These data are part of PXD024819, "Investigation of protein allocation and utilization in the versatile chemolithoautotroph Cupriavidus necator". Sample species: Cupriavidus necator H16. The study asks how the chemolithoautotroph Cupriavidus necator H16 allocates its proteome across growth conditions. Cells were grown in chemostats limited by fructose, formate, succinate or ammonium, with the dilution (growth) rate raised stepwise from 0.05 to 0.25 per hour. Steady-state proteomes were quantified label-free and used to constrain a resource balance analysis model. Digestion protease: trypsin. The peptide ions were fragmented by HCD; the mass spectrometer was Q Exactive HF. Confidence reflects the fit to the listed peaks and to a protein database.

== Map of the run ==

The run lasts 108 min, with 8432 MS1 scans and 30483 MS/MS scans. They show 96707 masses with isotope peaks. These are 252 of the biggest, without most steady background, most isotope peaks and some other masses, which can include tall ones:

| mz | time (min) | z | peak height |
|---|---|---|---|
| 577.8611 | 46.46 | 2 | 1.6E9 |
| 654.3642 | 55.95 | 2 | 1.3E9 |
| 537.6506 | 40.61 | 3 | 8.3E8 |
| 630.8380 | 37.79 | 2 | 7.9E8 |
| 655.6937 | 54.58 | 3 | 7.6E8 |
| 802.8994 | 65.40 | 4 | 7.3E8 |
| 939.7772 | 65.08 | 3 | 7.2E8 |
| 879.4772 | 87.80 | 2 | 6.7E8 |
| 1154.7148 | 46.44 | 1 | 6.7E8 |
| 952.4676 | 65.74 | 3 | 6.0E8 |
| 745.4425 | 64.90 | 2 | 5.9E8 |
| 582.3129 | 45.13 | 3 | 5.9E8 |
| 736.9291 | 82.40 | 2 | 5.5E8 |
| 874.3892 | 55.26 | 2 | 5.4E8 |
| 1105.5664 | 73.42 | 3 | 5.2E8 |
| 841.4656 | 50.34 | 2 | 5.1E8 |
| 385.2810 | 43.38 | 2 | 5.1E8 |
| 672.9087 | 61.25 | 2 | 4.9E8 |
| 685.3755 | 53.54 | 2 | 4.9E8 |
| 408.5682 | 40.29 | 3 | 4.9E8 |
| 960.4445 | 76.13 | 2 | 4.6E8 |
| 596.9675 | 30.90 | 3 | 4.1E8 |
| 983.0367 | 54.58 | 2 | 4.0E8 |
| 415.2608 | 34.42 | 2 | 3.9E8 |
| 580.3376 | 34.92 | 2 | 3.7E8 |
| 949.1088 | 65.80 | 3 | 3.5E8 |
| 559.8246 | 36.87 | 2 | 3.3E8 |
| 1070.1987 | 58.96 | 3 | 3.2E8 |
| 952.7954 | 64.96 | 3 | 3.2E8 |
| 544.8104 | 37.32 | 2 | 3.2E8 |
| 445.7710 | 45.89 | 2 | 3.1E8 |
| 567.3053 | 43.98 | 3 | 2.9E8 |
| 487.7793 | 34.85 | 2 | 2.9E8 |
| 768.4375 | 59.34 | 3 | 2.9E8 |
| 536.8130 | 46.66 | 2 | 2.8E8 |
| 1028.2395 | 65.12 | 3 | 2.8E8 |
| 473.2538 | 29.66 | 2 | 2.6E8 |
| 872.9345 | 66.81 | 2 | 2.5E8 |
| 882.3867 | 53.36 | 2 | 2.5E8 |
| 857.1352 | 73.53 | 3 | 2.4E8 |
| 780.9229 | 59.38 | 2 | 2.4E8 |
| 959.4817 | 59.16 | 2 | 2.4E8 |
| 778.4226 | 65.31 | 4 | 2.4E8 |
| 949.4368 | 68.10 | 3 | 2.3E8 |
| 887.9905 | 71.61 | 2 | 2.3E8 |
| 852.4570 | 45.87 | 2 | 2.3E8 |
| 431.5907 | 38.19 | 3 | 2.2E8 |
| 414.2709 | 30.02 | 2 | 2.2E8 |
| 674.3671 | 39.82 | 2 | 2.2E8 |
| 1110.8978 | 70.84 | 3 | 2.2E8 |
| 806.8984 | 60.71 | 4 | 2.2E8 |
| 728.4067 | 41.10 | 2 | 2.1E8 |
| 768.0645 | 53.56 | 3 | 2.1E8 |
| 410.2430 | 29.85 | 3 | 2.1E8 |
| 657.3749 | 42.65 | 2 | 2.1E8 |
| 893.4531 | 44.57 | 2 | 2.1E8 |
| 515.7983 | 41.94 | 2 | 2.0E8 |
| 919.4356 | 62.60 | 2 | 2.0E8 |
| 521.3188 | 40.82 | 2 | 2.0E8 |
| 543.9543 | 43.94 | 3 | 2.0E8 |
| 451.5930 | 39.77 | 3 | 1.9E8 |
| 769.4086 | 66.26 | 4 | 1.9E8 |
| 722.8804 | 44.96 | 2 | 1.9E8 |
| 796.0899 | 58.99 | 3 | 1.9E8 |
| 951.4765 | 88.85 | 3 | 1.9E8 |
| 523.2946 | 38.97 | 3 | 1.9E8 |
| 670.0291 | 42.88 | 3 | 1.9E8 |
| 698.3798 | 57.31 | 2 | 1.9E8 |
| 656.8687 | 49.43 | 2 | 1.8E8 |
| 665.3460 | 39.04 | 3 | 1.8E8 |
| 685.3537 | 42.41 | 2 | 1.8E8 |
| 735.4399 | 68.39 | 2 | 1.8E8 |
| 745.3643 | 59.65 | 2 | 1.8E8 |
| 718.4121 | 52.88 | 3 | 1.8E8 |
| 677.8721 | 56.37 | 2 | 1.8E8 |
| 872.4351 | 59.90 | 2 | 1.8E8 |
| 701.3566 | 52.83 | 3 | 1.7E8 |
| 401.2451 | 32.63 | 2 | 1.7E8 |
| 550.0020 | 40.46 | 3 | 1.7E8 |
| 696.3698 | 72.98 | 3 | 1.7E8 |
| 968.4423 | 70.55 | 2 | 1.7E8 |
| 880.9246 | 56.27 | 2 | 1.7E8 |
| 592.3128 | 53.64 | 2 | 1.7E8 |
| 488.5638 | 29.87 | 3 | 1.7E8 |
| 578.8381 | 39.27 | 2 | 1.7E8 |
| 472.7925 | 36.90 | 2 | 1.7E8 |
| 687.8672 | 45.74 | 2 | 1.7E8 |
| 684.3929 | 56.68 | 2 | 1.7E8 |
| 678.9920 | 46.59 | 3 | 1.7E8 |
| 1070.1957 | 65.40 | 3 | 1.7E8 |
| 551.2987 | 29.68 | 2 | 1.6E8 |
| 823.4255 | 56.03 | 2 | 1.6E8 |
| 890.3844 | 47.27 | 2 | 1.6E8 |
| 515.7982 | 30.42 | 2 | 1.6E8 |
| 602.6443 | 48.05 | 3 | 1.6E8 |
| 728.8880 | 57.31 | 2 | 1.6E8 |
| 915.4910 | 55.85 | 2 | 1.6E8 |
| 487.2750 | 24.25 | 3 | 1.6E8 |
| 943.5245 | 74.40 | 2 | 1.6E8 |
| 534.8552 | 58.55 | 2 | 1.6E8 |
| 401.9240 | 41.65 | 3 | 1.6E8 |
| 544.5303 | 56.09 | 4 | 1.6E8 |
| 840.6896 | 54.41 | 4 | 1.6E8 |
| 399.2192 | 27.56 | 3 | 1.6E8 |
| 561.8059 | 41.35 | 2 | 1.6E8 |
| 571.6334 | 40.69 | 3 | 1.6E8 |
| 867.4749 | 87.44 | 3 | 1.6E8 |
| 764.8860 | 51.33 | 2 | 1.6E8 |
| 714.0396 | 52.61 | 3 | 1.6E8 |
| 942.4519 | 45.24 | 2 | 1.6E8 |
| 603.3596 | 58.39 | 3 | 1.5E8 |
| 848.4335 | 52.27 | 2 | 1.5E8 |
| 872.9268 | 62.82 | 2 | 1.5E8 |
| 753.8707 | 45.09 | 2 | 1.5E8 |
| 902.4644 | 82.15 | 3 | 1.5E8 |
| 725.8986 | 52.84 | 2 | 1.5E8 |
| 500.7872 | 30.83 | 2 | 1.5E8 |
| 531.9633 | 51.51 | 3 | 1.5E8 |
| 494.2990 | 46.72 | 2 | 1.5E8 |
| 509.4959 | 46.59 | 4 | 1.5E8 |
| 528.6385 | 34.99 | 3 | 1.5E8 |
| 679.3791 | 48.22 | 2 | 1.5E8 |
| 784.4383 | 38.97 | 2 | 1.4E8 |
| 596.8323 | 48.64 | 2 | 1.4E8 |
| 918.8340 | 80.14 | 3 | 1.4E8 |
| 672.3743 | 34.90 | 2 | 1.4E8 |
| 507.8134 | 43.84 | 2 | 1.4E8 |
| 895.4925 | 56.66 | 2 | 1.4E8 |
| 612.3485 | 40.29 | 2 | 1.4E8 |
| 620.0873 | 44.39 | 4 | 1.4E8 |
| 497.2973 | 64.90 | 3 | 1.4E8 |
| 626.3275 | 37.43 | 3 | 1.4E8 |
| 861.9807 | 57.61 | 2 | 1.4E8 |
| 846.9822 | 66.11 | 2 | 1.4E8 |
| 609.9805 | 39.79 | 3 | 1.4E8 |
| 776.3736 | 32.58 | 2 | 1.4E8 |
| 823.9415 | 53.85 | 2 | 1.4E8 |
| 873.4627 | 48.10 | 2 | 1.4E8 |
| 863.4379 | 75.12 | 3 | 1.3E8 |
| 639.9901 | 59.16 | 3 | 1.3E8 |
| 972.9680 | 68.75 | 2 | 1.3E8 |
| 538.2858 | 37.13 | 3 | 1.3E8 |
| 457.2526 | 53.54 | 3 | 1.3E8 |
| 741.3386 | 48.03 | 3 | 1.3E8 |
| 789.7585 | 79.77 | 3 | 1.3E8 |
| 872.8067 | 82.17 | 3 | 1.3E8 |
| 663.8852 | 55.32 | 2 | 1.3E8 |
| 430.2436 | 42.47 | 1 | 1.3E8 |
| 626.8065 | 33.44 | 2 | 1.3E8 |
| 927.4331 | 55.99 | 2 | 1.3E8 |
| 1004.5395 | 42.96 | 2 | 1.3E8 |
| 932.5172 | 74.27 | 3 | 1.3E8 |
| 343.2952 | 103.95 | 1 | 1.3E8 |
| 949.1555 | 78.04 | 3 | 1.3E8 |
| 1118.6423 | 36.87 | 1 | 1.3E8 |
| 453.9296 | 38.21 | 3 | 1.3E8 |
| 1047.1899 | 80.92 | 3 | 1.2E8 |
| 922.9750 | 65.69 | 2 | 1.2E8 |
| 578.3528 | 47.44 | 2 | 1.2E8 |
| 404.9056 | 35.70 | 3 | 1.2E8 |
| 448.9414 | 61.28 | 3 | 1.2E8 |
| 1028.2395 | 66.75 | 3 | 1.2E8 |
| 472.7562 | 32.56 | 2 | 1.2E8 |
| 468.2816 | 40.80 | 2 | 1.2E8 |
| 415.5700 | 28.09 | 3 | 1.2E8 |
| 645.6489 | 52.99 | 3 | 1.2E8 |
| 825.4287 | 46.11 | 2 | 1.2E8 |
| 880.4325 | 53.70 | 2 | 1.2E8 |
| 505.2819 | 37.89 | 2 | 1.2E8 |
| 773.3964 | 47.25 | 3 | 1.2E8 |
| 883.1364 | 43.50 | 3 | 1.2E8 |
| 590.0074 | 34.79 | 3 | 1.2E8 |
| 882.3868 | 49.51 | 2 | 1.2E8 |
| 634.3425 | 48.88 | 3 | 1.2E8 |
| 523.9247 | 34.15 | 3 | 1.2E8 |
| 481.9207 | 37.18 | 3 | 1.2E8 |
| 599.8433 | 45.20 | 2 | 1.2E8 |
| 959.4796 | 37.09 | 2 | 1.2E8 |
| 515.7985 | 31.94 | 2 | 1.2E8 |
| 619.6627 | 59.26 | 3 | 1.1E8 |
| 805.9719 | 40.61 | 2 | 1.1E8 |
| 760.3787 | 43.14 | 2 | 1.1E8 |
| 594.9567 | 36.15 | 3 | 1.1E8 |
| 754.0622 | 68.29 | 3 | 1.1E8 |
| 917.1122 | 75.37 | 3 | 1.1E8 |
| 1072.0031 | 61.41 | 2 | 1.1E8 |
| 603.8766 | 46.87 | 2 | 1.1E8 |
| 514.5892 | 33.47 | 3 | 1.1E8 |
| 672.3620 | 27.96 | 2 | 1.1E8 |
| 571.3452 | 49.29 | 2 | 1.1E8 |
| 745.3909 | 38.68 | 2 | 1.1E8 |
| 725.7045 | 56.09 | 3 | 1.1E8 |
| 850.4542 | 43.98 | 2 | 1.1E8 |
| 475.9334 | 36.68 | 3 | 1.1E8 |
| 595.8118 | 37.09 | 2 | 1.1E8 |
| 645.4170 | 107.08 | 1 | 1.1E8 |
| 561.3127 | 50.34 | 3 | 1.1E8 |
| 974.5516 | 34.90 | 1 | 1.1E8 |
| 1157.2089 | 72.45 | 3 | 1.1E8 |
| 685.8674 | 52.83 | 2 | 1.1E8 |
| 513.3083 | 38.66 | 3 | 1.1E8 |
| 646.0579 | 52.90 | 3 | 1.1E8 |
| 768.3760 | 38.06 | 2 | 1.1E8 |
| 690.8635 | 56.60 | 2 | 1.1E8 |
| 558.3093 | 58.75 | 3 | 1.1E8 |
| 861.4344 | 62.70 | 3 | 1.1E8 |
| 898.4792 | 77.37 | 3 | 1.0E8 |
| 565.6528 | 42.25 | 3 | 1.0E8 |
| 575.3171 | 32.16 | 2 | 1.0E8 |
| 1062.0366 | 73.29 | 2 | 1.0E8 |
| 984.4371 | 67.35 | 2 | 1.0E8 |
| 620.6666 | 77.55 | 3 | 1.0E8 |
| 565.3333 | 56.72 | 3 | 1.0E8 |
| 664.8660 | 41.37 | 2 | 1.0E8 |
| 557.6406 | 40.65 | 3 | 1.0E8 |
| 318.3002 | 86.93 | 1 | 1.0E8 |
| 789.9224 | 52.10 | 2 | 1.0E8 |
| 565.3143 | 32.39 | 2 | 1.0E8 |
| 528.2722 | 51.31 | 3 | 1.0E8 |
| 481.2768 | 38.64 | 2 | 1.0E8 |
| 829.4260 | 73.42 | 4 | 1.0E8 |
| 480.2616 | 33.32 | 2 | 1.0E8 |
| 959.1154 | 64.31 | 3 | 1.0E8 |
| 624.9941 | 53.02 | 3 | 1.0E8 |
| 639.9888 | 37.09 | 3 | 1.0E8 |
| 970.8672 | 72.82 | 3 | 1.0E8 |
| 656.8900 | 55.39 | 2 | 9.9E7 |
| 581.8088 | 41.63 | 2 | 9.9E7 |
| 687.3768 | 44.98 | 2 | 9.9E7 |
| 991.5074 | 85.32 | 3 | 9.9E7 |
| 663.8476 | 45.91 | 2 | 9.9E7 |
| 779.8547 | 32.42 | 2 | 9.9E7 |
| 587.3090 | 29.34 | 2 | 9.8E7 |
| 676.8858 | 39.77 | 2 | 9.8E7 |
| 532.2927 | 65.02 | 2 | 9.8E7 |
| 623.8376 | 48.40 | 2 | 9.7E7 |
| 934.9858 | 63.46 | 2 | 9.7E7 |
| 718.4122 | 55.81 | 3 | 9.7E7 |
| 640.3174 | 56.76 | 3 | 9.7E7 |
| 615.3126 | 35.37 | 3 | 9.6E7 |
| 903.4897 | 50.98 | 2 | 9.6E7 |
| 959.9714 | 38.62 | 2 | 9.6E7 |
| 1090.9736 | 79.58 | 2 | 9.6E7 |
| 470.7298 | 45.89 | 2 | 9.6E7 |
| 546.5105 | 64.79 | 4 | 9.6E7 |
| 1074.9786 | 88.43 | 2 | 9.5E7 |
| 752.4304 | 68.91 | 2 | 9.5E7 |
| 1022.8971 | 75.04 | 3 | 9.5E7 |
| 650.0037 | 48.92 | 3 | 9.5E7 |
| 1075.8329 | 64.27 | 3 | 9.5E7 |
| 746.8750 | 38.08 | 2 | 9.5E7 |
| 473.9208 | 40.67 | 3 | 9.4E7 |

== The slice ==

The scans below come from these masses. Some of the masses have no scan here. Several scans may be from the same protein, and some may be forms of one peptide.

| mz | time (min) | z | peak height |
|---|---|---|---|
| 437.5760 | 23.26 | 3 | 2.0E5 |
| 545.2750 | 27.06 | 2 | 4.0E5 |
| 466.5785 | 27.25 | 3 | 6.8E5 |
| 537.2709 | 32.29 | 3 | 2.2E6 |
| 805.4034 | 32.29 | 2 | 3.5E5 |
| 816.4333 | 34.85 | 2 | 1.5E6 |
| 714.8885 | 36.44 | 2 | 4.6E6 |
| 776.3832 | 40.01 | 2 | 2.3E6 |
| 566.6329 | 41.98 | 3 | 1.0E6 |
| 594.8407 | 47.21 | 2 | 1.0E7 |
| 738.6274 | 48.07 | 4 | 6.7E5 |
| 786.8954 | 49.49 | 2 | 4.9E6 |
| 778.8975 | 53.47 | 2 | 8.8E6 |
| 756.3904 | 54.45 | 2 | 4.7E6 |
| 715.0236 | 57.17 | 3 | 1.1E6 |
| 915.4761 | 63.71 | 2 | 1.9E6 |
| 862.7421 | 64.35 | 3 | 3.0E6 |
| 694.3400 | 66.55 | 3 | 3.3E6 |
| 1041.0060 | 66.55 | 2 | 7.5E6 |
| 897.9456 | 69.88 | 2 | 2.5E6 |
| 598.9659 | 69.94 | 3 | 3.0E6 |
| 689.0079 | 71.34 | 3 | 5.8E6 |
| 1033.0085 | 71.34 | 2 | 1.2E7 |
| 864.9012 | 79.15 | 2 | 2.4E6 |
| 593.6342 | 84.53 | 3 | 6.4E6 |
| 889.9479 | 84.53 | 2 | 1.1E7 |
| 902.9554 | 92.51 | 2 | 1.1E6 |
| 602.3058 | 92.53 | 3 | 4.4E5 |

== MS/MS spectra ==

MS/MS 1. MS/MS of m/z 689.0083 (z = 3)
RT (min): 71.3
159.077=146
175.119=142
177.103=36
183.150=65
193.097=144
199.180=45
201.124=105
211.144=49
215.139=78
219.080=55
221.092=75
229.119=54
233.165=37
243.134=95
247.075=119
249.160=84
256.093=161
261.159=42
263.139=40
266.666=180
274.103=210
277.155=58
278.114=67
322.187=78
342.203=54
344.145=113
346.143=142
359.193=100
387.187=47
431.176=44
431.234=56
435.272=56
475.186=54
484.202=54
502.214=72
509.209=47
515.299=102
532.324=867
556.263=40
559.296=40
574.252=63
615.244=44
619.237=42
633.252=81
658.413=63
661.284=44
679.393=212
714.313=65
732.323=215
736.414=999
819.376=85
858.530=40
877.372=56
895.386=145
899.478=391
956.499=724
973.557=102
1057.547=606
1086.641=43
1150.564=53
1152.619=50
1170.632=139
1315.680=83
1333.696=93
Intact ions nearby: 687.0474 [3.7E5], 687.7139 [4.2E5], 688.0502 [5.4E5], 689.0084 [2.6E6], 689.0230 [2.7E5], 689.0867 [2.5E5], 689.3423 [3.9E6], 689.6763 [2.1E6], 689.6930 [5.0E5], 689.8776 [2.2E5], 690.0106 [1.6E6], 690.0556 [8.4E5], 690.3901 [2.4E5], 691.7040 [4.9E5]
Possible peptides:
- ASDIDMVYLTGYGFPLFR, probability 99%
Explained peaks: b2 159.077, y1 175.119, int(PL-CO) 183.150, int(GY-CO) 193.097, int(DI-CO) 201.124, int(PL) 211.144, int(LT) 215.139, int(DM-CO) 219.080, int(GY) 221.092, int(DI) 229.119, int(LF-CO) 233.165, int(DM) 247.075, int(YL-CO) 249.160, b3-H2O 256.093, int(LF) 261.159, int(VY) 263.139, y4^2 266.666, b3 274.103, int(YL) 277.155, int(GYG) 278.114, y2 322.187, int(DID) 344.145, int(DMV) 346.143, a4 359.193, b4 387.187, int(SDID) 431.176, y3 435.272, int(DIDM) 475.186, b5-H2O 484.202, b5 502.214, int(DMVY) 509.209, y4-NH3 515.299, y4 532.324, b6-H2O 615.244, b6 633.252, y5 679.393, b7-H2O 714.313, b7 732.323, y6 736.414, b8-H2O 877.372, b8 895.386, y7 899.478, y8 956.499, y9 1057.547, y10-H2O 1152.619, y10 1170.632, y11-H2O 1315.680, y11 1333.696

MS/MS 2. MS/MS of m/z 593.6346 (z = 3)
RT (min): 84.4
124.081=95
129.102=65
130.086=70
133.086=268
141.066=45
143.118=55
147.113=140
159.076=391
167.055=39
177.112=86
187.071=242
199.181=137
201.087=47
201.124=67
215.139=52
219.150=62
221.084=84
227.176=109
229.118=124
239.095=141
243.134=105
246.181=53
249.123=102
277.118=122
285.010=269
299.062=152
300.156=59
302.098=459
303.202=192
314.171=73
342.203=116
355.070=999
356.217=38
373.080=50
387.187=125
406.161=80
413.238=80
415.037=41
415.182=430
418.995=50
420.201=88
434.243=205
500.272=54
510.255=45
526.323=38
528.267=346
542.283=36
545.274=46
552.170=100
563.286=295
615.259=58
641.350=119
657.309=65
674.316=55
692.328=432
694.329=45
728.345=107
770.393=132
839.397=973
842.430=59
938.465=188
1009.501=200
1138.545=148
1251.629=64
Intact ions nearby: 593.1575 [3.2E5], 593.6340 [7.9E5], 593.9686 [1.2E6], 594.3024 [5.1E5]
Possible peptides:
- DADLIIEAVFEEMGVK, probability 99%
Explained peaks: y1-H2O 129.102, y1-NH3 130.086, y1 147.113, a2 159.076, b2 187.071, int(LI-CO) 199.181, int(EA) 201.087, int(DL-CO) 201.124, int(IE-CO) 215.139, int(LI) 227.176, int(DL) 229.118, int(IE) 243.134, y2 246.181, int(FE-CO) 249.123, int(FE) 277.118, int(ADL) 300.156, b3 302.098, y3 303.202, int(IEA) 314.171, int(DLI) 342.203, int(IIE) 356.217, a4 387.187, int(FEE) 406.161, int(ADLI) 413.238, b4 415.182, y7^2 420.201, y4 434.243, a5 500.272, b5-H2O 510.255, b5 528.267, y5-H2O 545.274, y5 563.286, b6 641.350, y6-H2O 674.316, y6 692.328, b7 770.393, y7 839.397, y8 938.465, y9 1009.501, y10 1138.545, y11 1251.629

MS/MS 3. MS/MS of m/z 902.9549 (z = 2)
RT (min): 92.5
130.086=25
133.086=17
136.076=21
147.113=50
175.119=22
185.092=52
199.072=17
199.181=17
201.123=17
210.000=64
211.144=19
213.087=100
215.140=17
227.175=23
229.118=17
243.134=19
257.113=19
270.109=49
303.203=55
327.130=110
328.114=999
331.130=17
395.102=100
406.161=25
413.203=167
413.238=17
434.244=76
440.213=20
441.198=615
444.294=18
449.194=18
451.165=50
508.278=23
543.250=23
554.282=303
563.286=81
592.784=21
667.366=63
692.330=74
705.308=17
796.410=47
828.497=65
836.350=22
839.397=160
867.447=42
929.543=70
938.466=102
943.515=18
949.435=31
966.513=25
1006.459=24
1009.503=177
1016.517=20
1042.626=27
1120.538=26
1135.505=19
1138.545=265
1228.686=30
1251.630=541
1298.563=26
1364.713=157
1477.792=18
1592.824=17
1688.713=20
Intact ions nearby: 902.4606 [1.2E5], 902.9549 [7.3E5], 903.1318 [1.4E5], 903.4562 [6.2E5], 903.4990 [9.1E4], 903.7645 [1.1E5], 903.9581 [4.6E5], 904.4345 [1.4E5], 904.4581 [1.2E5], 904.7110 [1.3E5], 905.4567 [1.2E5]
Compared with scan 2, this peptide measures about 26.01 Da heavier. The peaks in common include that scan's y4, y5, y6, y7, y8, y9, y10 and y11. Shifted by that mass: that scan's b2 to 213.087, b3 to 328.114, b4 to 441.198, b5 to 554.282, b6 to 667.366.
Possible peptides:
- (+26)-DADLIIEAVFEEMGVK, probability 90%
Explained peaks: y1-NH3 130.086, y1 147.113, a2 185.092, int(LI-CO) 199.181, int(DL-CO) 201.123, b2 213.087, int(IE-CO) 215.140, int(LI) 227.175, int(DL) 229.118, int(IE) 243.134, y3 303.203, b3 328.114, int(FEE) 406.161, a4 413.203, int(ADLI) 413.238, y4 434.244, b4 441.198, b5 554.282, y5 563.286, b6 667.366, y6 692.330, b7 796.410, y7 839.397, b8 867.447, y8 938.466, b9 966.513, y9 1009.503, y10-H2O 1120.538, y10 1138.545, y11 1251.630, y12 1364.713, y13 1477.792, y14 1592.824

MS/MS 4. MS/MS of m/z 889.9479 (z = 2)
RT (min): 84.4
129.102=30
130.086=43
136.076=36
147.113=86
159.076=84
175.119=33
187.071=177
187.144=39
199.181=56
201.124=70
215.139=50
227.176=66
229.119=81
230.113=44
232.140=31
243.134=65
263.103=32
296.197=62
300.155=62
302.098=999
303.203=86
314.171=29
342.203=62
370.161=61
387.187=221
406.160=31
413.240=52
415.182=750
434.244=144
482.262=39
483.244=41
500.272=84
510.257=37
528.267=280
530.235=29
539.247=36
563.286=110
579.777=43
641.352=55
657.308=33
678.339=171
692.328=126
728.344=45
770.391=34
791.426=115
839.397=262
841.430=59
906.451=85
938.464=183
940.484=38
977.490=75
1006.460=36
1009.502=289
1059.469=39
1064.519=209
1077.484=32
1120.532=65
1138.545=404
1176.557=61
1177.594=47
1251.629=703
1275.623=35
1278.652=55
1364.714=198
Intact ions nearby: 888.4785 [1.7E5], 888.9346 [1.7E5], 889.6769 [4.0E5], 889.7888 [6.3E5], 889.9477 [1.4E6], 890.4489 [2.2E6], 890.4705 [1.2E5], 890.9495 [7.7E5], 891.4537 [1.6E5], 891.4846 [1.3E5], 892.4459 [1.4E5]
The same neutral mass as scan 2, in a different charge state and at about the same time. Recurring here: scan 2's y4, y5, y6, y7, y8, y9, y10 and y11.
Possible peptides:
- DADLIIEAVFEEMGVK, probability 99%
Explained peaks: y1-H2O 129.102, y1-NH3 130.086, y1 147.113, a2 159.076, b2 187.071, int(LI-CO) 199.181, int(DL-CO) 201.124, int(IE-CO) 215.139, int(LI) 227.176, int(DL) 229.119, int(IE) 243.134, int(ADL) 300.155, b3 302.098, y3 303.203, int(IEA) 314.171, int(DLI) 342.203, a4 387.187, int(FEE) 406.160, int(ADLI) 413.240, b4 415.182, y4 434.244, a5 500.272, b5-H2O 510.257, b5 528.267, y5 563.286, b6 641.352, y6 692.328, b7 770.391, y7 839.397, b8 841.430, y8 938.464, y9 1009.502, y10-H2O 1120.532, y10 1138.545, y11 1251.629, y12 1364.714

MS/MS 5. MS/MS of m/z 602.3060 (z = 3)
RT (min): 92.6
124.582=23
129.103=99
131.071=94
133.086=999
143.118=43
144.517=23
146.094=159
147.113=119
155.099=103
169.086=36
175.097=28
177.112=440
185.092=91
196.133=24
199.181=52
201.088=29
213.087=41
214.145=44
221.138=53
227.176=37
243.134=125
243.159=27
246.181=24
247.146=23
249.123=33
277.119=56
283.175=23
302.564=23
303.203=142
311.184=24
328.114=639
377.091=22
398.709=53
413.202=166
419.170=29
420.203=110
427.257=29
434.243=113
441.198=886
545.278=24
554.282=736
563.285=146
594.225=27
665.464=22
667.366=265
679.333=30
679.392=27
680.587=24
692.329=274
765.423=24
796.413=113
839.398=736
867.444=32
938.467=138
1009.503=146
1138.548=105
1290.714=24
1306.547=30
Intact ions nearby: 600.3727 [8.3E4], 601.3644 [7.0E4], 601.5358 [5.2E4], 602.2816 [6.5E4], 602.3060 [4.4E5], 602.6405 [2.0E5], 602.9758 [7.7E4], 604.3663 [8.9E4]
Same neutral mass as scan 3, in a different charge state and at about the same time. The peaks in common include that scan's y3, y4, y5, y6, y7, y8, y9 and y10.
Possible peptides:
- (+26)-DADLIIEAVFEEMGVK, probability 90%
Explained peaks: y1-H2O 129.103, y1 147.113, a2 185.092, int(LI-CO) 199.181, int(EA) 201.088, b2 213.087, int(LI) 227.176, int(IE) 243.134, y2 246.181, int(VF) 247.146, int(FE-CO) 249.123, int(FE) 277.119, y3 303.203, b3 328.114, a4 413.202, y7^2 420.203, int(IIEA) 427.257, y4 434.243, b4 441.198, y5-H2O 545.278, b5 554.282, y5 563.285, b6 667.366, y6 692.329, b7 796.413, y7 839.398, b8 867.444, y8 938.467, y9 1009.503, y10 1138.548

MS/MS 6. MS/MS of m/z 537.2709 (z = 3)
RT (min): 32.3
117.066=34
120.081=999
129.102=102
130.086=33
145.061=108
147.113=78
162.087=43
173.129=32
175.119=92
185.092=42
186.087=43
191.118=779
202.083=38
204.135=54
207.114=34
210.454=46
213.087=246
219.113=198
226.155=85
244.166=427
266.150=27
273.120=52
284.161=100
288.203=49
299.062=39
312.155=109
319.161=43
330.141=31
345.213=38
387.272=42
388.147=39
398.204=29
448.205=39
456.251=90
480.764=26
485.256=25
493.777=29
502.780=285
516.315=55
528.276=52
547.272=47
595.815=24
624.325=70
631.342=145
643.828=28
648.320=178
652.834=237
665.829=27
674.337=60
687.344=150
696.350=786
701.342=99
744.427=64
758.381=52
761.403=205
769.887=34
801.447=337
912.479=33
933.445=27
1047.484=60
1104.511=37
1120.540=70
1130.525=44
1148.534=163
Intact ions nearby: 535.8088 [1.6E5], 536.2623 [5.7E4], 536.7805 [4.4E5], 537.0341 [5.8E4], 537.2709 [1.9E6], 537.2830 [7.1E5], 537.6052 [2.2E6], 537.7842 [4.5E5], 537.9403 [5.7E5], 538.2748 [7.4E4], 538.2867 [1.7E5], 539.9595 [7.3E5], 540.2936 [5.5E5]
Possible peptides:
- AFSGGADIREFNTPK, probability 99%
Explained peaks: int(SG-CO) 117.066, immonium F 120.081, y1-H2O 129.102, y1-NH3 130.086, int(SG) 145.061, y1 147.113, int(GGA) 186.087, a2 191.118, int(SGG) 202.083, b2 219.113, y2-H2O 226.155, y2 244.166, int(SGGA) 273.120, y3 345.213, y8-H2O^2 493.777, y8^2 502.780, y10^2 595.815, y11^2 624.325, y12-H2O^2 643.828, y12^2 652.834, y13-H2O^2 687.344, y13^2 696.350, y14^2 769.887

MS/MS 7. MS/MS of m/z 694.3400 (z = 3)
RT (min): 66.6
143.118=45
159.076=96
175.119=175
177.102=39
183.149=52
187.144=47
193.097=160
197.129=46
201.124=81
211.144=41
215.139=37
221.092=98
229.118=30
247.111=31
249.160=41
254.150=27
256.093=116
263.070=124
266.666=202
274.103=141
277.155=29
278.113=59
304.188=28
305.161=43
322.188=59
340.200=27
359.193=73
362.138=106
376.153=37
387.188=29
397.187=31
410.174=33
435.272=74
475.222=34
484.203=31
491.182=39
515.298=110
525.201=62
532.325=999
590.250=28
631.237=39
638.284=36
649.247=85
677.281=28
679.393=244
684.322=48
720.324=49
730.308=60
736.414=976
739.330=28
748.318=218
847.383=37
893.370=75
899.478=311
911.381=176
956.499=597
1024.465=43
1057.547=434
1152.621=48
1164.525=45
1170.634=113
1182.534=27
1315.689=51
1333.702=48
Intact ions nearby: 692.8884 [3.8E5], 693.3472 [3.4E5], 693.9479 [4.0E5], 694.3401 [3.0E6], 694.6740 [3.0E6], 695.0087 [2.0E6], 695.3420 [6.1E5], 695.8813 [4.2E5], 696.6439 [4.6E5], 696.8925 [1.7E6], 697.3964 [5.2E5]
Relative to scan 1, the neutral mass is about 16.00 Da heavier. Recurring here: scan 1's y4^2, y5, y6, y7, y8, y9, y10 and y11. Moved by the same mass: scan 1's b6 to 649.247, b7 to 748.318, b8 to 911.381.
Possible peptides:
- ASDIDM(ox)VYLTGYGFPLFR, probability 99%
Explained peaks: b2 159.076, y1 175.119, int(PL-CO) 183.149, int(LT-CO) 187.144, int(GY-CO) 193.097, int(LT-H2O) 197.129, int(DI-CO) 201.124, int(PL) 211.144, int(LT) 215.139, int(GY) 221.092, int(DI) 229.118, int(M(ox)V) 247.111, int(YL-CO) 249.160, b3-H2O 256.093, int(DM(ox)) 263.070, y4^2 266.666, b3 274.103, int(YL) 277.155, int(GYG) 278.113, y2-NH3 305.161, y2 322.188, y5^2 340.200, a4 359.193, int(DM(ox)V) 362.138, int(IDM(ox)) 376.153, b4 387.188, int(M(ox)VY) 410.174, y3 435.272, int(IDM(ox)V) 475.222, b5-H2O 484.203, int(DIDM(ox)) 491.182, y4-NH3 515.298, int(DM(ox)VY) 525.201, y4 532.325, b6-H2O 631.237, b6 649.247, y5 679.393, b7-CH4SO 684.322, a7 720.324, b7-H2O 730.308, y6 736.414, b7 748.318, b8-CH4SO 847.383, b8-H2O 893.370, y7 899.478, b8 911.381, y8 956.499, b9 1024.465, y9 1057.547, y10-H2O 1152.621, b11-H2O 1164.525, y10 1170.634, b11 1182.534, y11-H2O 1315.689, y11 1333.702

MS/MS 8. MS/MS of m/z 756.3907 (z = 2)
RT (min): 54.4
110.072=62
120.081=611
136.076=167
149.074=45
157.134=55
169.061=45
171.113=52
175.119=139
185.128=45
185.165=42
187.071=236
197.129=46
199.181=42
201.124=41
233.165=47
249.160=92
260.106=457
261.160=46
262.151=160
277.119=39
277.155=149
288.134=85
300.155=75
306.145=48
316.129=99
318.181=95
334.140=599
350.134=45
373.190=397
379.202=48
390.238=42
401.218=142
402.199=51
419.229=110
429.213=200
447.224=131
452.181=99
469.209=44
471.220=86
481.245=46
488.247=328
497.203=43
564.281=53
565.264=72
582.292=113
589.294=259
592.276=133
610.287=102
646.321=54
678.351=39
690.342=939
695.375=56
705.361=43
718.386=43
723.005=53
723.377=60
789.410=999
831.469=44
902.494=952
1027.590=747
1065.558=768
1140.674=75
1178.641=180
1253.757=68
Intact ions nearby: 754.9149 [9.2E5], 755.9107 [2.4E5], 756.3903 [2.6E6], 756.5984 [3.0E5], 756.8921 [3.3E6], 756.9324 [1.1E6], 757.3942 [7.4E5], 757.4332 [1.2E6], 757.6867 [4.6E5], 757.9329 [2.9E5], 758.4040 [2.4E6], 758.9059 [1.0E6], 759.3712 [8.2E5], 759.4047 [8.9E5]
Possible peptides:
- EGFLYLVTTPESR, probability 99%
Explained peaks: immonium F 120.081, immonium Y 136.076, b2-H2O 169.061, y1 175.119, b2 187.071, int(VT) 201.124, int(FL-CO) 233.165, int(LY-CO) 249.160, int(FL) 261.160, y2 262.151, int(LY) 277.155, int(TTP) 300.155, a3 306.145, b3-H2O 316.129, int(GFL) 318.181, b3 334.140, int(LYL) 390.238, a4 419.229, b4-H2O 429.213, b4 447.224, y4-NH3 471.220, int(GFLY) 481.245, y4 488.247, a5 582.292, y5 589.294, b5-H2O 592.276, b5 610.287, y6 690.342, a6 695.375, b6-H2O 705.361, b6 723.377, y7 789.410, y8 902.494, y9 1065.558, y10 1178.641

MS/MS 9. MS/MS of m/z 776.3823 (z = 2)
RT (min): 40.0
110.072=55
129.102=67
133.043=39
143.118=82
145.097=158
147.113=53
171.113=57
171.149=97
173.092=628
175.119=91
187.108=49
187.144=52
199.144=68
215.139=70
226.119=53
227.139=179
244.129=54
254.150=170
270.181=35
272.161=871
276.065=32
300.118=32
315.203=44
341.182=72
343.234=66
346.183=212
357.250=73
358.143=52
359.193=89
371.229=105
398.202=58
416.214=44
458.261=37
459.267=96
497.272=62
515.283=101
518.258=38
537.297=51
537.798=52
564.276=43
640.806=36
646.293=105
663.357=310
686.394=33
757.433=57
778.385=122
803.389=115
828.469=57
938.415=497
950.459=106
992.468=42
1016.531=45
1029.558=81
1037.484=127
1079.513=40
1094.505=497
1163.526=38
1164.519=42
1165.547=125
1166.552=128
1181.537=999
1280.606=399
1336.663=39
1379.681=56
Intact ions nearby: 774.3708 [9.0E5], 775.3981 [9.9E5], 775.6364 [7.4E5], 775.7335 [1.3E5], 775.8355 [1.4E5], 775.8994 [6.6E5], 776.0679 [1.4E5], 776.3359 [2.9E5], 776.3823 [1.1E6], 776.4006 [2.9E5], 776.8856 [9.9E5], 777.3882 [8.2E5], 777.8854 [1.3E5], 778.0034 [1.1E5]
Possible peptides:
- TAVVSGVC(cam)DGFIGNR, probability 99%
Explained peaks: immonium C(cam) 133.043, int(AV-CO) 143.118, a2 145.097, int(AV) 171.113, int(VV-CO) 171.149, b2 173.092, y1 175.119, int(VS) 187.108, int(VV) 199.144, int(VSG-H2O) 226.119, int(VSG) 244.129, b3-H2O 254.150, int(AVV) 270.181, b3 272.161, int(C(cam)D) 276.065, a4 343.234, y3 346.183, b4 371.229, b5 458.261, y4 459.267, b6-H2O 497.272, b6 515.283, y12^2 640.806, y6 663.357, y7 778.385, y8 938.415, y9 1037.484, y10 1094.505, y11-H2O 1163.526, y11-NH3 1164.519, y11 1181.537, y12 1280.606, y13 1379.681

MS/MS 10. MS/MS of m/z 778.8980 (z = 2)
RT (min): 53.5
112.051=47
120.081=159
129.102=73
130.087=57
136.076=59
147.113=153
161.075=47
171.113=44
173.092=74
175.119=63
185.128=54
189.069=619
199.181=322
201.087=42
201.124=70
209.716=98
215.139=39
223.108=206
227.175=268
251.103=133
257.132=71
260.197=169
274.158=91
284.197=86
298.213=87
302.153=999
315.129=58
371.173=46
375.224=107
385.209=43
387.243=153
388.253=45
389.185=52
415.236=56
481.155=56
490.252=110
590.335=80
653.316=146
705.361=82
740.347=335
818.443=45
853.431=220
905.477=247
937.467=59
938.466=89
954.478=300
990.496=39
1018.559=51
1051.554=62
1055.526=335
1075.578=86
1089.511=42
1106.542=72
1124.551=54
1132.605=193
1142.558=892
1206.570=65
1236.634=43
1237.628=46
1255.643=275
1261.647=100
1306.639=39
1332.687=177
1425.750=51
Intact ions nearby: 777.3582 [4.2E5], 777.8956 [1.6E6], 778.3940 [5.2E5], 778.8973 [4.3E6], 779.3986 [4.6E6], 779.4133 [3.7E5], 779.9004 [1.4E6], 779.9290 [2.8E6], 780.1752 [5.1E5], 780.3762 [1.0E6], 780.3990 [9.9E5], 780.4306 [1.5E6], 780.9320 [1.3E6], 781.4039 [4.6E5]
Possible peptides:
- MGLLSTTLSYDDLK, probability 50%
- MGLLSTTLSYDDIK, probability 50%
I/L variants: identical fragment masses.
Explained peaks, assuming the first: y1-H2O 129.102, y1-NH3 130.087, immonium Y 136.076, y1 147.113, a2 161.075, int(GL) 171.113, b2 189.069, int(LL-CO) 199.181, int(LS) 201.124, int(TL) 215.139, int(SY-CO) 223.108, int(LL) 227.175, int(SY) 251.103, y2 260.197, a3 274.158, int(GLL) 284.197, b3 302.153, y3 375.224, a4 387.243, b4 415.236, int(SYDD) 481.155, y4 490.252, y5 653.316, y6 740.347, y7 853.431, y8 954.478, y9 1055.526, y10-H2O 1124.551, y10 1142.558, y11-H2O 1237.628, y11 1255.643, y13 1425.750

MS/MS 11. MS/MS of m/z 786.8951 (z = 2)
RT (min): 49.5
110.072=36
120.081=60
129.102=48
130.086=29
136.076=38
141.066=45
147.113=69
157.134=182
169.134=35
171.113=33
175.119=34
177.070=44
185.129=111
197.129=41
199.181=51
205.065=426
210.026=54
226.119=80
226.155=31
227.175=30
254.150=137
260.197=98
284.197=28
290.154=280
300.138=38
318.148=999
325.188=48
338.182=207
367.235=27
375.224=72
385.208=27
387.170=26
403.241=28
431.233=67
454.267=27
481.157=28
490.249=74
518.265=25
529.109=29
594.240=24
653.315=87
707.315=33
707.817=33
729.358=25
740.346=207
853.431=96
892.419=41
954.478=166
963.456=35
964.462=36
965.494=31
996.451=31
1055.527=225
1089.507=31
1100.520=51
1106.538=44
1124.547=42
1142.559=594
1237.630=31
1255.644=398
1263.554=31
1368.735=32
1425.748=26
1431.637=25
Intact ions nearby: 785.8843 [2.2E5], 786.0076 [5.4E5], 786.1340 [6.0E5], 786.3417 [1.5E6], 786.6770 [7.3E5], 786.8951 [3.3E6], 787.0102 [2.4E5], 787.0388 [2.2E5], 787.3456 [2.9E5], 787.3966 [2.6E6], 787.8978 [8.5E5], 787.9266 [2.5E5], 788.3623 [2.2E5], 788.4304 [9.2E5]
Possible peptides:
- M(ox)GLLSTTLSYDDLK, probability 50%
- M(ox)GLLSTTLSYDDIK, probability 50%
I/L variants: identical fragment masses.
Explained peaks, assuming the first: y1-H2O 129.102, y1-NH3 130.086, immonium Y 136.076, b2-CH4SO 141.066, y1 147.113, int(GL) 171.113, a2 177.070, int(LL-CO) 199.181, b2 205.065, int(LL) 227.175, b3-CH4SO 254.150, y2 260.197, int(GLL) 284.197, a3 290.154, b3-H2O 300.138, b3 318.148, b4-CH4SO 367.235, y3 375.224, b4 431.233, b5-CH4SO 454.267, int(SYDD) 481.157, y4 490.249, b5 518.265, y5 653.315, y6 740.346, y7 853.431, y8 954.478, y9 1055.527, y10-H2O 1124.547, y10 1142.559, y11-H2O 1237.630, y11 1255.644, y12 1368.735, y13 1425.748

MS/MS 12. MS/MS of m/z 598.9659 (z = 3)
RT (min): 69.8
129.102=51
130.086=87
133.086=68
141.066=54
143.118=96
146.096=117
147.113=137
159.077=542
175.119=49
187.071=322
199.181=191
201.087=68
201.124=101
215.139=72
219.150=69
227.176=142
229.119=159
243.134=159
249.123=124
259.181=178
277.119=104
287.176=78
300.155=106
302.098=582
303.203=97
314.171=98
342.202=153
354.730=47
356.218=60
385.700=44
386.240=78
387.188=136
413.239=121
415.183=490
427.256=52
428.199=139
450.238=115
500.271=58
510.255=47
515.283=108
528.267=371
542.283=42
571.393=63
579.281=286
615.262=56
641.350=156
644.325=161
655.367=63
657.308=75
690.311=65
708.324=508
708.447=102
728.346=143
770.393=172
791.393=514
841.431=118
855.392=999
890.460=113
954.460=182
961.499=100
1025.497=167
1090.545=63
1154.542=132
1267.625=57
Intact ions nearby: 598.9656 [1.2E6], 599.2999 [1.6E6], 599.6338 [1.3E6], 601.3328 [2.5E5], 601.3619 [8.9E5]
Compared with scan 2, this peptide measures about 15.99 Da heavier. Recurring here: scan 2's b2, b3, b4, b5, b6, b7, y1 and y3. Moved by the same mass, divided by the ion's charge: that scan's y4 to 450.238, y5 to 579.281, y6 to 708.324, y7 to 855.392, y7^2 to 428.199.
Possible peptides:
- DADLIIEAVFEEM(ox)GVK, probability 99%
Explained peaks: y1-H2O 129.102, y1-NH3 130.086, y1 147.113, a2 159.077, b2 187.071, int(LI-CO) 199.181, int(EA) 201.087, int(DL-CO) 201.124, int(IE-CO) 215.139, int(LI) 227.176, int(DL) 229.119, int(IE) 243.134, int(FE-CO) 249.123, int(FE) 277.119, int(ADL) 300.155, b3 302.098, y3 303.203, int(IEA) 314.171, int(DLI) 342.202, int(IIE) 356.218, y4-CH4SO 386.240, a4 387.188, int(ADLI) 413.239, b4 415.183, int(IIEA) 427.256, y7^2 428.199, y4 450.238, a5 500.271, b5-H2O 510.255, y5-CH4SO 515.283, b5 528.267, y5 579.281, b6 641.350, y6-CH4SO 644.325, y6-H2O 690.311, y6 708.324, b7 770.393, y7-CH4SO 791.393, b8 841.431, y7 855.392, y8-CH4SO 890.460, y8 954.460, y9-CH4SO 961.499, y9 1025.497, y10-CH4SO 1090.545, y10 1154.542, y11 1267.625

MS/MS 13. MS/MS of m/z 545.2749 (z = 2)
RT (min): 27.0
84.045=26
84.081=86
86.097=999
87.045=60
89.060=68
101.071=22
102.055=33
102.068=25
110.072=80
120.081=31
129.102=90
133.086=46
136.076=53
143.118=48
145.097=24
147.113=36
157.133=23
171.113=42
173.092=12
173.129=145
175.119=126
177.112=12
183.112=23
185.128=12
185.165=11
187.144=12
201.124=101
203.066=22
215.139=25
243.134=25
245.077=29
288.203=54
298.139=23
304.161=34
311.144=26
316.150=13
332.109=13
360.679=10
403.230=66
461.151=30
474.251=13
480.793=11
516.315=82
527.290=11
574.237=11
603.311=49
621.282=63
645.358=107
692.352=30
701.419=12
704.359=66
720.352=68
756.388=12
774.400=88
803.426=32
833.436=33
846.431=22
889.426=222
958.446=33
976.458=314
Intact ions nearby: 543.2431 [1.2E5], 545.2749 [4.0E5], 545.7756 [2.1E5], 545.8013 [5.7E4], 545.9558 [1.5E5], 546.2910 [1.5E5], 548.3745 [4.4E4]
Possible peptides:
- ISDEEIVER, probability 99%
Explained peaks: immonium E-H2O 84.045, immonium L/I 86.097, immonium E 102.055, a2 173.129, y1 175.119, b2-H2O 183.112, b2 201.124, int(SD) 203.066, int(EI-CO) 215.139, int(EI) 243.134, int(DE) 245.077, b3-H2O 298.139, y2 304.161, b3 316.150, int(SDE) 332.109, y3 403.230, int(SDEE) 461.151, y4 516.315, b5 574.237, y5 645.358, y6-H2O 756.388, y6 774.400, y7 889.426, y8-H2O 958.446, y8 976.458

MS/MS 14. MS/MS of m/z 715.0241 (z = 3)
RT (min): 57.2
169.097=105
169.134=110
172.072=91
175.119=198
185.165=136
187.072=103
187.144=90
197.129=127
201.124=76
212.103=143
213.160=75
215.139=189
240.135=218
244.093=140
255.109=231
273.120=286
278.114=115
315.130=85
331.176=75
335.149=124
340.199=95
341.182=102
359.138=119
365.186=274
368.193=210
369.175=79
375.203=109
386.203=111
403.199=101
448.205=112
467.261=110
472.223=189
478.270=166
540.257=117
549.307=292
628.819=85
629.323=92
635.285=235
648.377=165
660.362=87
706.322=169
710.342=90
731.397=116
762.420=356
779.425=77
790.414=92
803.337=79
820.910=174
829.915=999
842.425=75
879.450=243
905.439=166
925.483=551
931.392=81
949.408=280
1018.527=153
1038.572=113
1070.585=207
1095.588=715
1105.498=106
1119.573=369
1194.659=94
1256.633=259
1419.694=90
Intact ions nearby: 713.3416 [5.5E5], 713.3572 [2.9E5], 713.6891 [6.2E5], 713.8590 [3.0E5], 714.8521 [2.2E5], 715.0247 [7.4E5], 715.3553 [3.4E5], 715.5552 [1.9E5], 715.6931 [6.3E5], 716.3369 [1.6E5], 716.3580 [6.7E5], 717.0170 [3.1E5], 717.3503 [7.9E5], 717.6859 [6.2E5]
Possible peptides:
- GGPM(ox)LYADQVGLYNVALSMK, probability 99%
Explained peaks: b3 212.103, int(ADQ) 315.130, b4 359.138, y3 365.186, int(ALSM) 403.199, b5 472.223, y4 478.270, y5 549.307, b6 635.285, y6 648.377, b7 706.322, y7 762.420, b8-H2O 803.337, y8 925.483, b9-H2O 931.392, b9 949.408, y9 1038.572, y10 1095.588, b11 1105.498, y11 1194.659

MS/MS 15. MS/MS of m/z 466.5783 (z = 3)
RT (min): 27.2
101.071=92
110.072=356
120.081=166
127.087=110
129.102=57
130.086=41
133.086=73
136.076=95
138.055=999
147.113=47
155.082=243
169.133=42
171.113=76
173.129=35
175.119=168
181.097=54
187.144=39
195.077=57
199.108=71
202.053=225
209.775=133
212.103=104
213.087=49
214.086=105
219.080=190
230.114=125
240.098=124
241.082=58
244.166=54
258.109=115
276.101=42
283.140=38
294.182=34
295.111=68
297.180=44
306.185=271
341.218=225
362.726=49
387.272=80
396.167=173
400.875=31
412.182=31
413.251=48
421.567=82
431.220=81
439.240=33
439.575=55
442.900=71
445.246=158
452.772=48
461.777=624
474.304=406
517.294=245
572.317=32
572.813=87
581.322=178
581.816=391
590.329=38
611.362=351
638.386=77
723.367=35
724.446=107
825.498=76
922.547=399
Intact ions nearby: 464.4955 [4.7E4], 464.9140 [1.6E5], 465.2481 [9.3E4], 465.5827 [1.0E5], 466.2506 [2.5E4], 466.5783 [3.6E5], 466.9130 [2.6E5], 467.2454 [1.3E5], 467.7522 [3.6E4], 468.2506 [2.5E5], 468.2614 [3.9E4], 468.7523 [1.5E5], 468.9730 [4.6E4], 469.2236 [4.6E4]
Possible peptides:
- AM(ox)QEPTLHSVIR, probability 99%
Explained peaks: immonium Q 101.071, immonium H 110.072, b2-CH4SO 155.082, int(PT-CO) 171.113, y1 175.119, int(PT-H2O) 181.097, int(PT) 199.108, b2 219.080, int(QE-CO) 230.114, int(QE-H2O) 240.098, int(QE) 258.109, int(M(ox)Q) 276.101, b3-CH4SO 283.140, y5-H2O^2 297.180, y5^2 306.185, y6^2 362.726, y3 387.272, b4-CH4SO 412.182, y7^2 413.251, y11^3 442.900, p-CH4SO^3 445.246, y8-H2O^2 452.772, y8^2 461.777, y4 474.304, y9-H2O^2 517.294, y10-H2O^2 581.322, y10-NH3^2 581.816, y10^2 590.329, y5 611.362, b7-CH4SO 723.367, y6 724.446, y7 825.498, y8 922.547

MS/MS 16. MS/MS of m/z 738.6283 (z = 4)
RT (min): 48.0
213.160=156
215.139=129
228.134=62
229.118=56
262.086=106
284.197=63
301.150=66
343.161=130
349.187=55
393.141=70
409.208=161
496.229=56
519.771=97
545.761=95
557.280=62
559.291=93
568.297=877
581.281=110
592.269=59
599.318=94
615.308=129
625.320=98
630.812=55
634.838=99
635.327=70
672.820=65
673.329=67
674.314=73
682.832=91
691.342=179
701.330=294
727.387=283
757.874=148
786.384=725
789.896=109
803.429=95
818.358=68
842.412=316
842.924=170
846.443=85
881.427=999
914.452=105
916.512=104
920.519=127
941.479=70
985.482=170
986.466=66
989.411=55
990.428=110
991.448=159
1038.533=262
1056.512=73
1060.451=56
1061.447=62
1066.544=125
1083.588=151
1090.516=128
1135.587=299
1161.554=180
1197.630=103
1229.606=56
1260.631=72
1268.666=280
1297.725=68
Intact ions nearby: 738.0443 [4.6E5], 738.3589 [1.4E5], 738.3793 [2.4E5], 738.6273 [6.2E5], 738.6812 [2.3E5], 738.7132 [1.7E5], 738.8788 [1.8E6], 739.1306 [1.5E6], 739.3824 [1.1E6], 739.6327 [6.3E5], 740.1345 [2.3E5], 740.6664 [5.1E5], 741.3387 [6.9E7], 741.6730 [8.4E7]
Possible peptides:
- TAQYQVQDGVAVITLDNPPVN(deam)GLGHSTR, probability 99%
Explained peaks: int(GVA) 228.134, int(AVI) 284.197, b3 301.150, int(VQD) 343.161, int(PPVN(deam)) 409.208, y10^2 519.771, y5 557.280, y11-H2O^2 559.291, y11^2 568.297, b5 592.269, y12^2 625.320, b6-H2O 673.329, b6-NH3 674.314, y13^2 682.832, b6 691.342, y7 727.387, y15^2 789.896, y8 842.412, y16^2 846.443, y9 941.479, b9 991.448, y10 1038.533, b10 1090.516, y11 1135.587, b11 1161.554, b12 1260.631

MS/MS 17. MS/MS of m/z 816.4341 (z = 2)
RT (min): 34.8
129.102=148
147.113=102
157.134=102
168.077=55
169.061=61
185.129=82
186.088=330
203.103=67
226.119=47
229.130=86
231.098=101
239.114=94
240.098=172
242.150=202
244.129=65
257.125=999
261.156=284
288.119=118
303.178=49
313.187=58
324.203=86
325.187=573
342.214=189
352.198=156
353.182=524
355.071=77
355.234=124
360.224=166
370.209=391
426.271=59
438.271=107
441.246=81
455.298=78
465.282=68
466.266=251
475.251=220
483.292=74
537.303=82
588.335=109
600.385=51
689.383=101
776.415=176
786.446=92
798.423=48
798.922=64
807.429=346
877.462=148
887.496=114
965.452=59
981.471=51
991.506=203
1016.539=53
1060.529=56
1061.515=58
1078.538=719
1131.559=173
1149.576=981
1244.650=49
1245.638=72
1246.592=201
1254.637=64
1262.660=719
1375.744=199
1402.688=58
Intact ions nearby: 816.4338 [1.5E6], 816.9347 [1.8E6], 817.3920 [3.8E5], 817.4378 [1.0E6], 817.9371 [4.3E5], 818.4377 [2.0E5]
Possible peptides:
- QGAILASNTSTLDVNK, probability 99%
Explained peaks: y1-H2O 129.102, y1 147.113, int(AI-CO) 157.134, b2-H2O 168.077, b2-NH3 169.061, int(AI) 185.129, b2 186.088, a3 229.130, b3-H2O 239.114, b3-NH3 240.098, int(GAI) 242.150, y2-NH3 244.129, b3 257.125, y2 261.156, y3-H2O 342.214, b4-H2O 352.198, b4-NH3 353.182, int(GAIL) 355.234, y3 360.224, b4 370.209, a5 455.298, b5-H2O 465.282, b5-NH3 466.266, y4 475.251, b5 483.292, b6-NH3 537.303, y5 588.335, y6 689.383, y7 776.415, p-H2O^2 807.429, y8 877.462, y9 991.506, y10-H2O 1060.529, y10-NH3 1061.515, y10 1078.538, y11-H2O 1131.559, y11 1149.576, y12-H2O 1244.650, y12-NH3 1245.638, b13-H2O 1254.637, y12 1262.660, y13 1375.744

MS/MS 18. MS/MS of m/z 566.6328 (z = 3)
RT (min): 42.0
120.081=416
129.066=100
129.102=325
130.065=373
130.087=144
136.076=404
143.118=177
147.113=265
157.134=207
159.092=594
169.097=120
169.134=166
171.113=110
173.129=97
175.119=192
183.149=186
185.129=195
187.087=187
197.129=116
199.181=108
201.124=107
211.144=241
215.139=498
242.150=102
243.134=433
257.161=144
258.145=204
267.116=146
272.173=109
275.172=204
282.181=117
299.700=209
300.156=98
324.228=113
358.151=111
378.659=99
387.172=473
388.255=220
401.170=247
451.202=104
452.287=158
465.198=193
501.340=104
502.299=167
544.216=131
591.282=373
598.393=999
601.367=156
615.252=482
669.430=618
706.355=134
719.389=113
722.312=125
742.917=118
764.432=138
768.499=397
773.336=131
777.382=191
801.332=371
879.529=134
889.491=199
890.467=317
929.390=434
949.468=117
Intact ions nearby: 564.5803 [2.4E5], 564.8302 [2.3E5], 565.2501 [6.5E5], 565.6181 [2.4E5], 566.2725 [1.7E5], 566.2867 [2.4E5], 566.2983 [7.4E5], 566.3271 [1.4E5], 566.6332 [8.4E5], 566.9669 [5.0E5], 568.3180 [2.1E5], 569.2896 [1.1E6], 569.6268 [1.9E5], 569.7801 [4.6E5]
Possible peptides:
- GYHGEAWQVAPLLQK with an M+1 precursor, probability 99%
Explained peaks: y1-H2O 129.102, y1-NH3 130.087, immonium Y 136.076, int(VA-CO) 143.118, y1 147.113, immonium W 159.092, int(AP) 169.097, int(VA) 171.113, int(PL-CO) 183.149, int(PL) 211.144, int(LQ) 242.150, y2-H2O 257.161, y2-NH3 258.145, y2 275.172, int(APL) 282.181, y5^2 299.700, int(PLL) 324.228, b3 358.151, y3 388.255, b7^2 401.170, int(PLLQ) 452.287, b8^2 465.198, y4 501.340, b5 544.216, y5 598.393, b6 615.252, y6 669.430, y7 768.499, a7 773.336, b7 801.332, y8-NH3 879.529, b8 929.390

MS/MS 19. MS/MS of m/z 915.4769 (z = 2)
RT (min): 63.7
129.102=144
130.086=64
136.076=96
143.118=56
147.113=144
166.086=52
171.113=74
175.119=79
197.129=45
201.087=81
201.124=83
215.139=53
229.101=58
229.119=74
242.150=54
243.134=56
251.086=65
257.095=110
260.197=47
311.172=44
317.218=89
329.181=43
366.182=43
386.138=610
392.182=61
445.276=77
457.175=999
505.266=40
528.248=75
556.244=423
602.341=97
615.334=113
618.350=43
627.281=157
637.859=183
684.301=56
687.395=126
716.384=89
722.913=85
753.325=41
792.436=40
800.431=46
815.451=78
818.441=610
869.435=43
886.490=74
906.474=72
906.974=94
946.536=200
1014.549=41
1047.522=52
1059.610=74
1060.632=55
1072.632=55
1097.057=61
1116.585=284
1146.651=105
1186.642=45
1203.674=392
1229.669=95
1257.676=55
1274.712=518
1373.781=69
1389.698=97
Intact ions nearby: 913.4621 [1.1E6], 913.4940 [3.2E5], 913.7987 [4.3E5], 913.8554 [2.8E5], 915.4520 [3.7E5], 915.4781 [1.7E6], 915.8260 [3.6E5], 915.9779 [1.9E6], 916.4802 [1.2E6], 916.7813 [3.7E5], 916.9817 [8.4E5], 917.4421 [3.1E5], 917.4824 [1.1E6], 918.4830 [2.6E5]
Possible peptides:
- C(pyrocam)LEAVAGSLKPFEQGLK, probability 75%
Explained peaks: y1-H2O 129.102, y1-NH3 130.086, int(AV-CO) 143.118, y1 147.113, int(AV) 171.113, int(EA) 201.087, int(SL) 201.124, int(LE-CO) 215.139, a2 229.101, int(AVA) 242.150, int(LE) 243.134, b2 257.095, y2 260.197, y3 317.218, int(AGSL) 329.181, b3 386.138, y4 445.276, b4 457.175, a5 528.248, b5 556.244, y11^2 602.341, b6 627.281, y12^2 637.859, b7 684.301, y13^2 687.395, y14^2 722.913, b8-H2O 753.325, y7-H2O 800.431, y7 818.441, p-H2O^2 906.474, p-H2O^2 iso1 906.974, y8 946.536, y9 1059.610, y10 1146.651, y11-NH3 1186.642, y11 1203.674, y12-NH3 1257.676, y12 1274.712, y13 1373.781

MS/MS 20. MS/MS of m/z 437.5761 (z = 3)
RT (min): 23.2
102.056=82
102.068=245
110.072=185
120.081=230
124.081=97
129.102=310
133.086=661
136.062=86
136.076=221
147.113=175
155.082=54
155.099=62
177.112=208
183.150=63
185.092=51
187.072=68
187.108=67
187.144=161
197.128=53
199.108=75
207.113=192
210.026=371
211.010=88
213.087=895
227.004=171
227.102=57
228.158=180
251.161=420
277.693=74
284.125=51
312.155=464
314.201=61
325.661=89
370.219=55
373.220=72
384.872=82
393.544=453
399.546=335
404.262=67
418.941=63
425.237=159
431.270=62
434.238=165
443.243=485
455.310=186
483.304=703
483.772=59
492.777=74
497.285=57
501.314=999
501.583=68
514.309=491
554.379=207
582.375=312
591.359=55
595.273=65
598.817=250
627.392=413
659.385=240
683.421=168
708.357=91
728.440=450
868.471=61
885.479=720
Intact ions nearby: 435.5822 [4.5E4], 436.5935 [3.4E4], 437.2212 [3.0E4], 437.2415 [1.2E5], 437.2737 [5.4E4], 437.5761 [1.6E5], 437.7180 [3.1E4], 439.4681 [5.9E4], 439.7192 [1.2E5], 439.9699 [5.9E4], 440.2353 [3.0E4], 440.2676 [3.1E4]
Possible peptides:
- IPDVPEGTPTRK with an M+1 precursor, probability 99%
Explained peaks: immonium E 102.056, y1-H2O 129.102, y1 147.113, a2 183.150, y4^2 251.161, int(PEG) 284.125, int(PDV) 312.155, y11^3 399.546, y3 404.262, b4 425.237, y8-H2O^2 434.238, y8^2 443.243, y4-H2O 483.304, y9-H2O^2 483.772, y9^2 492.777, y4 501.314, int(PDVPEG) 595.273, y11^2 598.817, y6 659.385, b7 708.357, y8 885.479

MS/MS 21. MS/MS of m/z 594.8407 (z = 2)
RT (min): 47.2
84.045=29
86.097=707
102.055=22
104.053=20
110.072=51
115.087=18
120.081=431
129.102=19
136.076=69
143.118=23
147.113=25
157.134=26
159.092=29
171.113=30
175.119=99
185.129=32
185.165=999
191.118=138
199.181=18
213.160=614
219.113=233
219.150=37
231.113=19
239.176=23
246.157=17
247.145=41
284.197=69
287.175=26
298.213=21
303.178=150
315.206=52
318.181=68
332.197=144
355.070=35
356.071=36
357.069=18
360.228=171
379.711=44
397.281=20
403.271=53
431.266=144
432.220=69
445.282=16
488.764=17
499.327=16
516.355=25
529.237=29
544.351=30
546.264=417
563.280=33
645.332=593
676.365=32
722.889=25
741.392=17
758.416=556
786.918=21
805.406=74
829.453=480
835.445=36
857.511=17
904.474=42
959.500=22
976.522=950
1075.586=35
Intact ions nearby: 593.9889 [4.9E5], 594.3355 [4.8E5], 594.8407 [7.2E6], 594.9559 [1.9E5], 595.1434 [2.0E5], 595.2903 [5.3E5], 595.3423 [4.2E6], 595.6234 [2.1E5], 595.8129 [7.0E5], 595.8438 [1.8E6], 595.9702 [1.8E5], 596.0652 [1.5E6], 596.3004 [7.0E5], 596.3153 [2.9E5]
Possible peptides:
- LVFALVNEGAR, probability 99%
Explained peaks: immonium E-H2O 84.045, immonium L/I 86.097, immonium E 102.055, immonium F 120.081, int(AL-CO) 157.134, y1 175.119, int(AL) 185.129, a2 185.165, int(FA-CO) 191.118, b2 213.160, int(FA) 219.113, int(VF-CO) 219.150, y2 246.157, int(VF) 247.145, int(ALV) 284.197, y3 303.178, int(VFA) 318.181, int(FAL) 332.197, b3 360.228, y7^2 379.711, a4 403.271, b4 431.266, y4 432.220, y9^2 488.764, a5 516.355, y5-NH3 529.237, b5 544.351, y5 546.264, y6 645.332, y7-NH3 741.392, y7 758.416, y8 829.453, y9-NH3 959.500, y9 976.522, y10 1075.586

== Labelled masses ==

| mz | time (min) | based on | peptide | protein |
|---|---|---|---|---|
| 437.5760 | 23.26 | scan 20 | IPDVPEGTPTRK with an M+1 precursor | 3-hydroxyacyl-CoA dehydrogenase (Q0KBG3) |
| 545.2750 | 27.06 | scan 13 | ISDEEIVER | 3-hydroxyacyl-CoA dehydrogenase (Q0KBG3) |
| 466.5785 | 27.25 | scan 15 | AM(ox)QEPTLHSVIR | 3-hydroxyacyl-CoA dehydrogenase (Q0KBG3) |
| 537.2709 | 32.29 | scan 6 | AFSGGADIREFNTPK | 3-hydroxyacyl-CoA dehydrogenase (Q0KBG3) |
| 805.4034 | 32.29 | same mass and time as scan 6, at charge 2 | AFSGGADIREFNTPK | 3-hydroxyacyl-CoA dehydrogenase (Q0KBG3) |
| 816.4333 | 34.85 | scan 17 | QGAILASNTSTLDVNK | 3-hydroxyacyl-CoA dehydrogenase (Q0KBG3) |
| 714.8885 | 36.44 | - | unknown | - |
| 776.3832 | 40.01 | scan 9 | TAVVSGVC(cam)DGFIGNR | 3-hydroxyacyl-CoA dehydrogenase (Q0KBG3) |
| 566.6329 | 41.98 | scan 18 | GYHGEAWQVAPLLQK with an M+1 precursor | 3-hydroxyacyl-CoA dehydrogenase (Q0KBG3) |
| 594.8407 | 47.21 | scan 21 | LVFALVNEGAR | 3-hydroxyacyl-CoA dehydrogenase (Q0KBG3) |
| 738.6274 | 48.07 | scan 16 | TAQYQVQDGVAVITLDNPPVN(deam)GLGHSTR | 3-hydroxyacyl-CoA dehydrogenase (Q0KBG3) |
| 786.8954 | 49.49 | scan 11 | M(ox)GLLSTTLSYDDLK (I or L uncertain) | 3-hydroxyacyl-CoA dehydrogenase (Q0KBG3) |
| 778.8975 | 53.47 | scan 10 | MGLLSTTLSYDDLK (I or L uncertain) | 3-hydroxyacyl-CoA dehydrogenase (Q0KBG3) |
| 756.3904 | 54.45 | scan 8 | EGFLYLVTTPESR | 3-hydroxyacyl-CoA dehydrogenase (Q0KBG3) |
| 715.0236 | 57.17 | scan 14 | GGPM(ox)LYADQVGLYNVALSMK | 3-hydroxyacyl-CoA dehydrogenase (Q0KBG3) |
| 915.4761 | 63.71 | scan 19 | C(pyrocam)LEAVAGSLKPFEQGLK (uncertain) | 3-hydroxyacyl-CoA dehydrogenase (Q0KBG3), if the peptide is right |
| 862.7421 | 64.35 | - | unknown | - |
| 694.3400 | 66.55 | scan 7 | ASDIDM(ox)VYLTGYGFPLFR | 3-hydroxyacyl-CoA dehydrogenase (Q0KBG3) |
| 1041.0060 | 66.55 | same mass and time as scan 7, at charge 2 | ASDIDM(ox)VYLTGYGFPLFR | 3-hydroxyacyl-CoA dehydrogenase (Q0KBG3) |
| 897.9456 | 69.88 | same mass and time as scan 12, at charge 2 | DADLIIEAVFEEM(ox)GVK | 3-hydroxyacyl-CoA dehydrogenase (Q0KBG3) |
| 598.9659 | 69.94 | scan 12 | DADLIIEAVFEEM(ox)GVK | 3-hydroxyacyl-CoA dehydrogenase (Q0KBG3) |
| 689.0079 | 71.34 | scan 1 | ASDIDMVYLTGYGFPLFR | 3-hydroxyacyl-CoA dehydrogenase (Q0KBG3) |
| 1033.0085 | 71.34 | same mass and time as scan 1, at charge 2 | ASDIDMVYLTGYGFPLFR | 3-hydroxyacyl-CoA dehydrogenase (Q0KBG3) |
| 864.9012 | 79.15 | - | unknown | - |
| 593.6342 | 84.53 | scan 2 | DADLIIEAVFEEMGVK | 3-hydroxyacyl-CoA dehydrogenase (Q0KBG3) |
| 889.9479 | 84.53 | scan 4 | DADLIIEAVFEEMGVK | 3-hydroxyacyl-CoA dehydrogenase (Q0KBG3) |
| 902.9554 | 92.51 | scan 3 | (+26)-DADLIIEAVFEEMGVK | 3-hydroxyacyl-CoA dehydrogenase (Q0KBG3) |
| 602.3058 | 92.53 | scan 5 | (+26)-DADLIIEAVFEEMGVK | 3-hydroxyacyl-CoA dehydrogenase (Q0KBG3) |

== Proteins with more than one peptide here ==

- Scans 1, 2, 3, 4, 5, 6, 7, 8, 9, 10, 11, 12, 13, 14, 15, 16, 17, 18, 20 and 21: 14 peptides of 3-hydroxyacyl-CoA dehydrogenase (H16_A1526, Q0KBG3). These scans cover residues 2-29, 56-82, 253-265, 280-291, 357-386, 399-414, 466-480, 598-617, 627-664 and 669-683 of its 693 residues. Scan 19 may belong here too.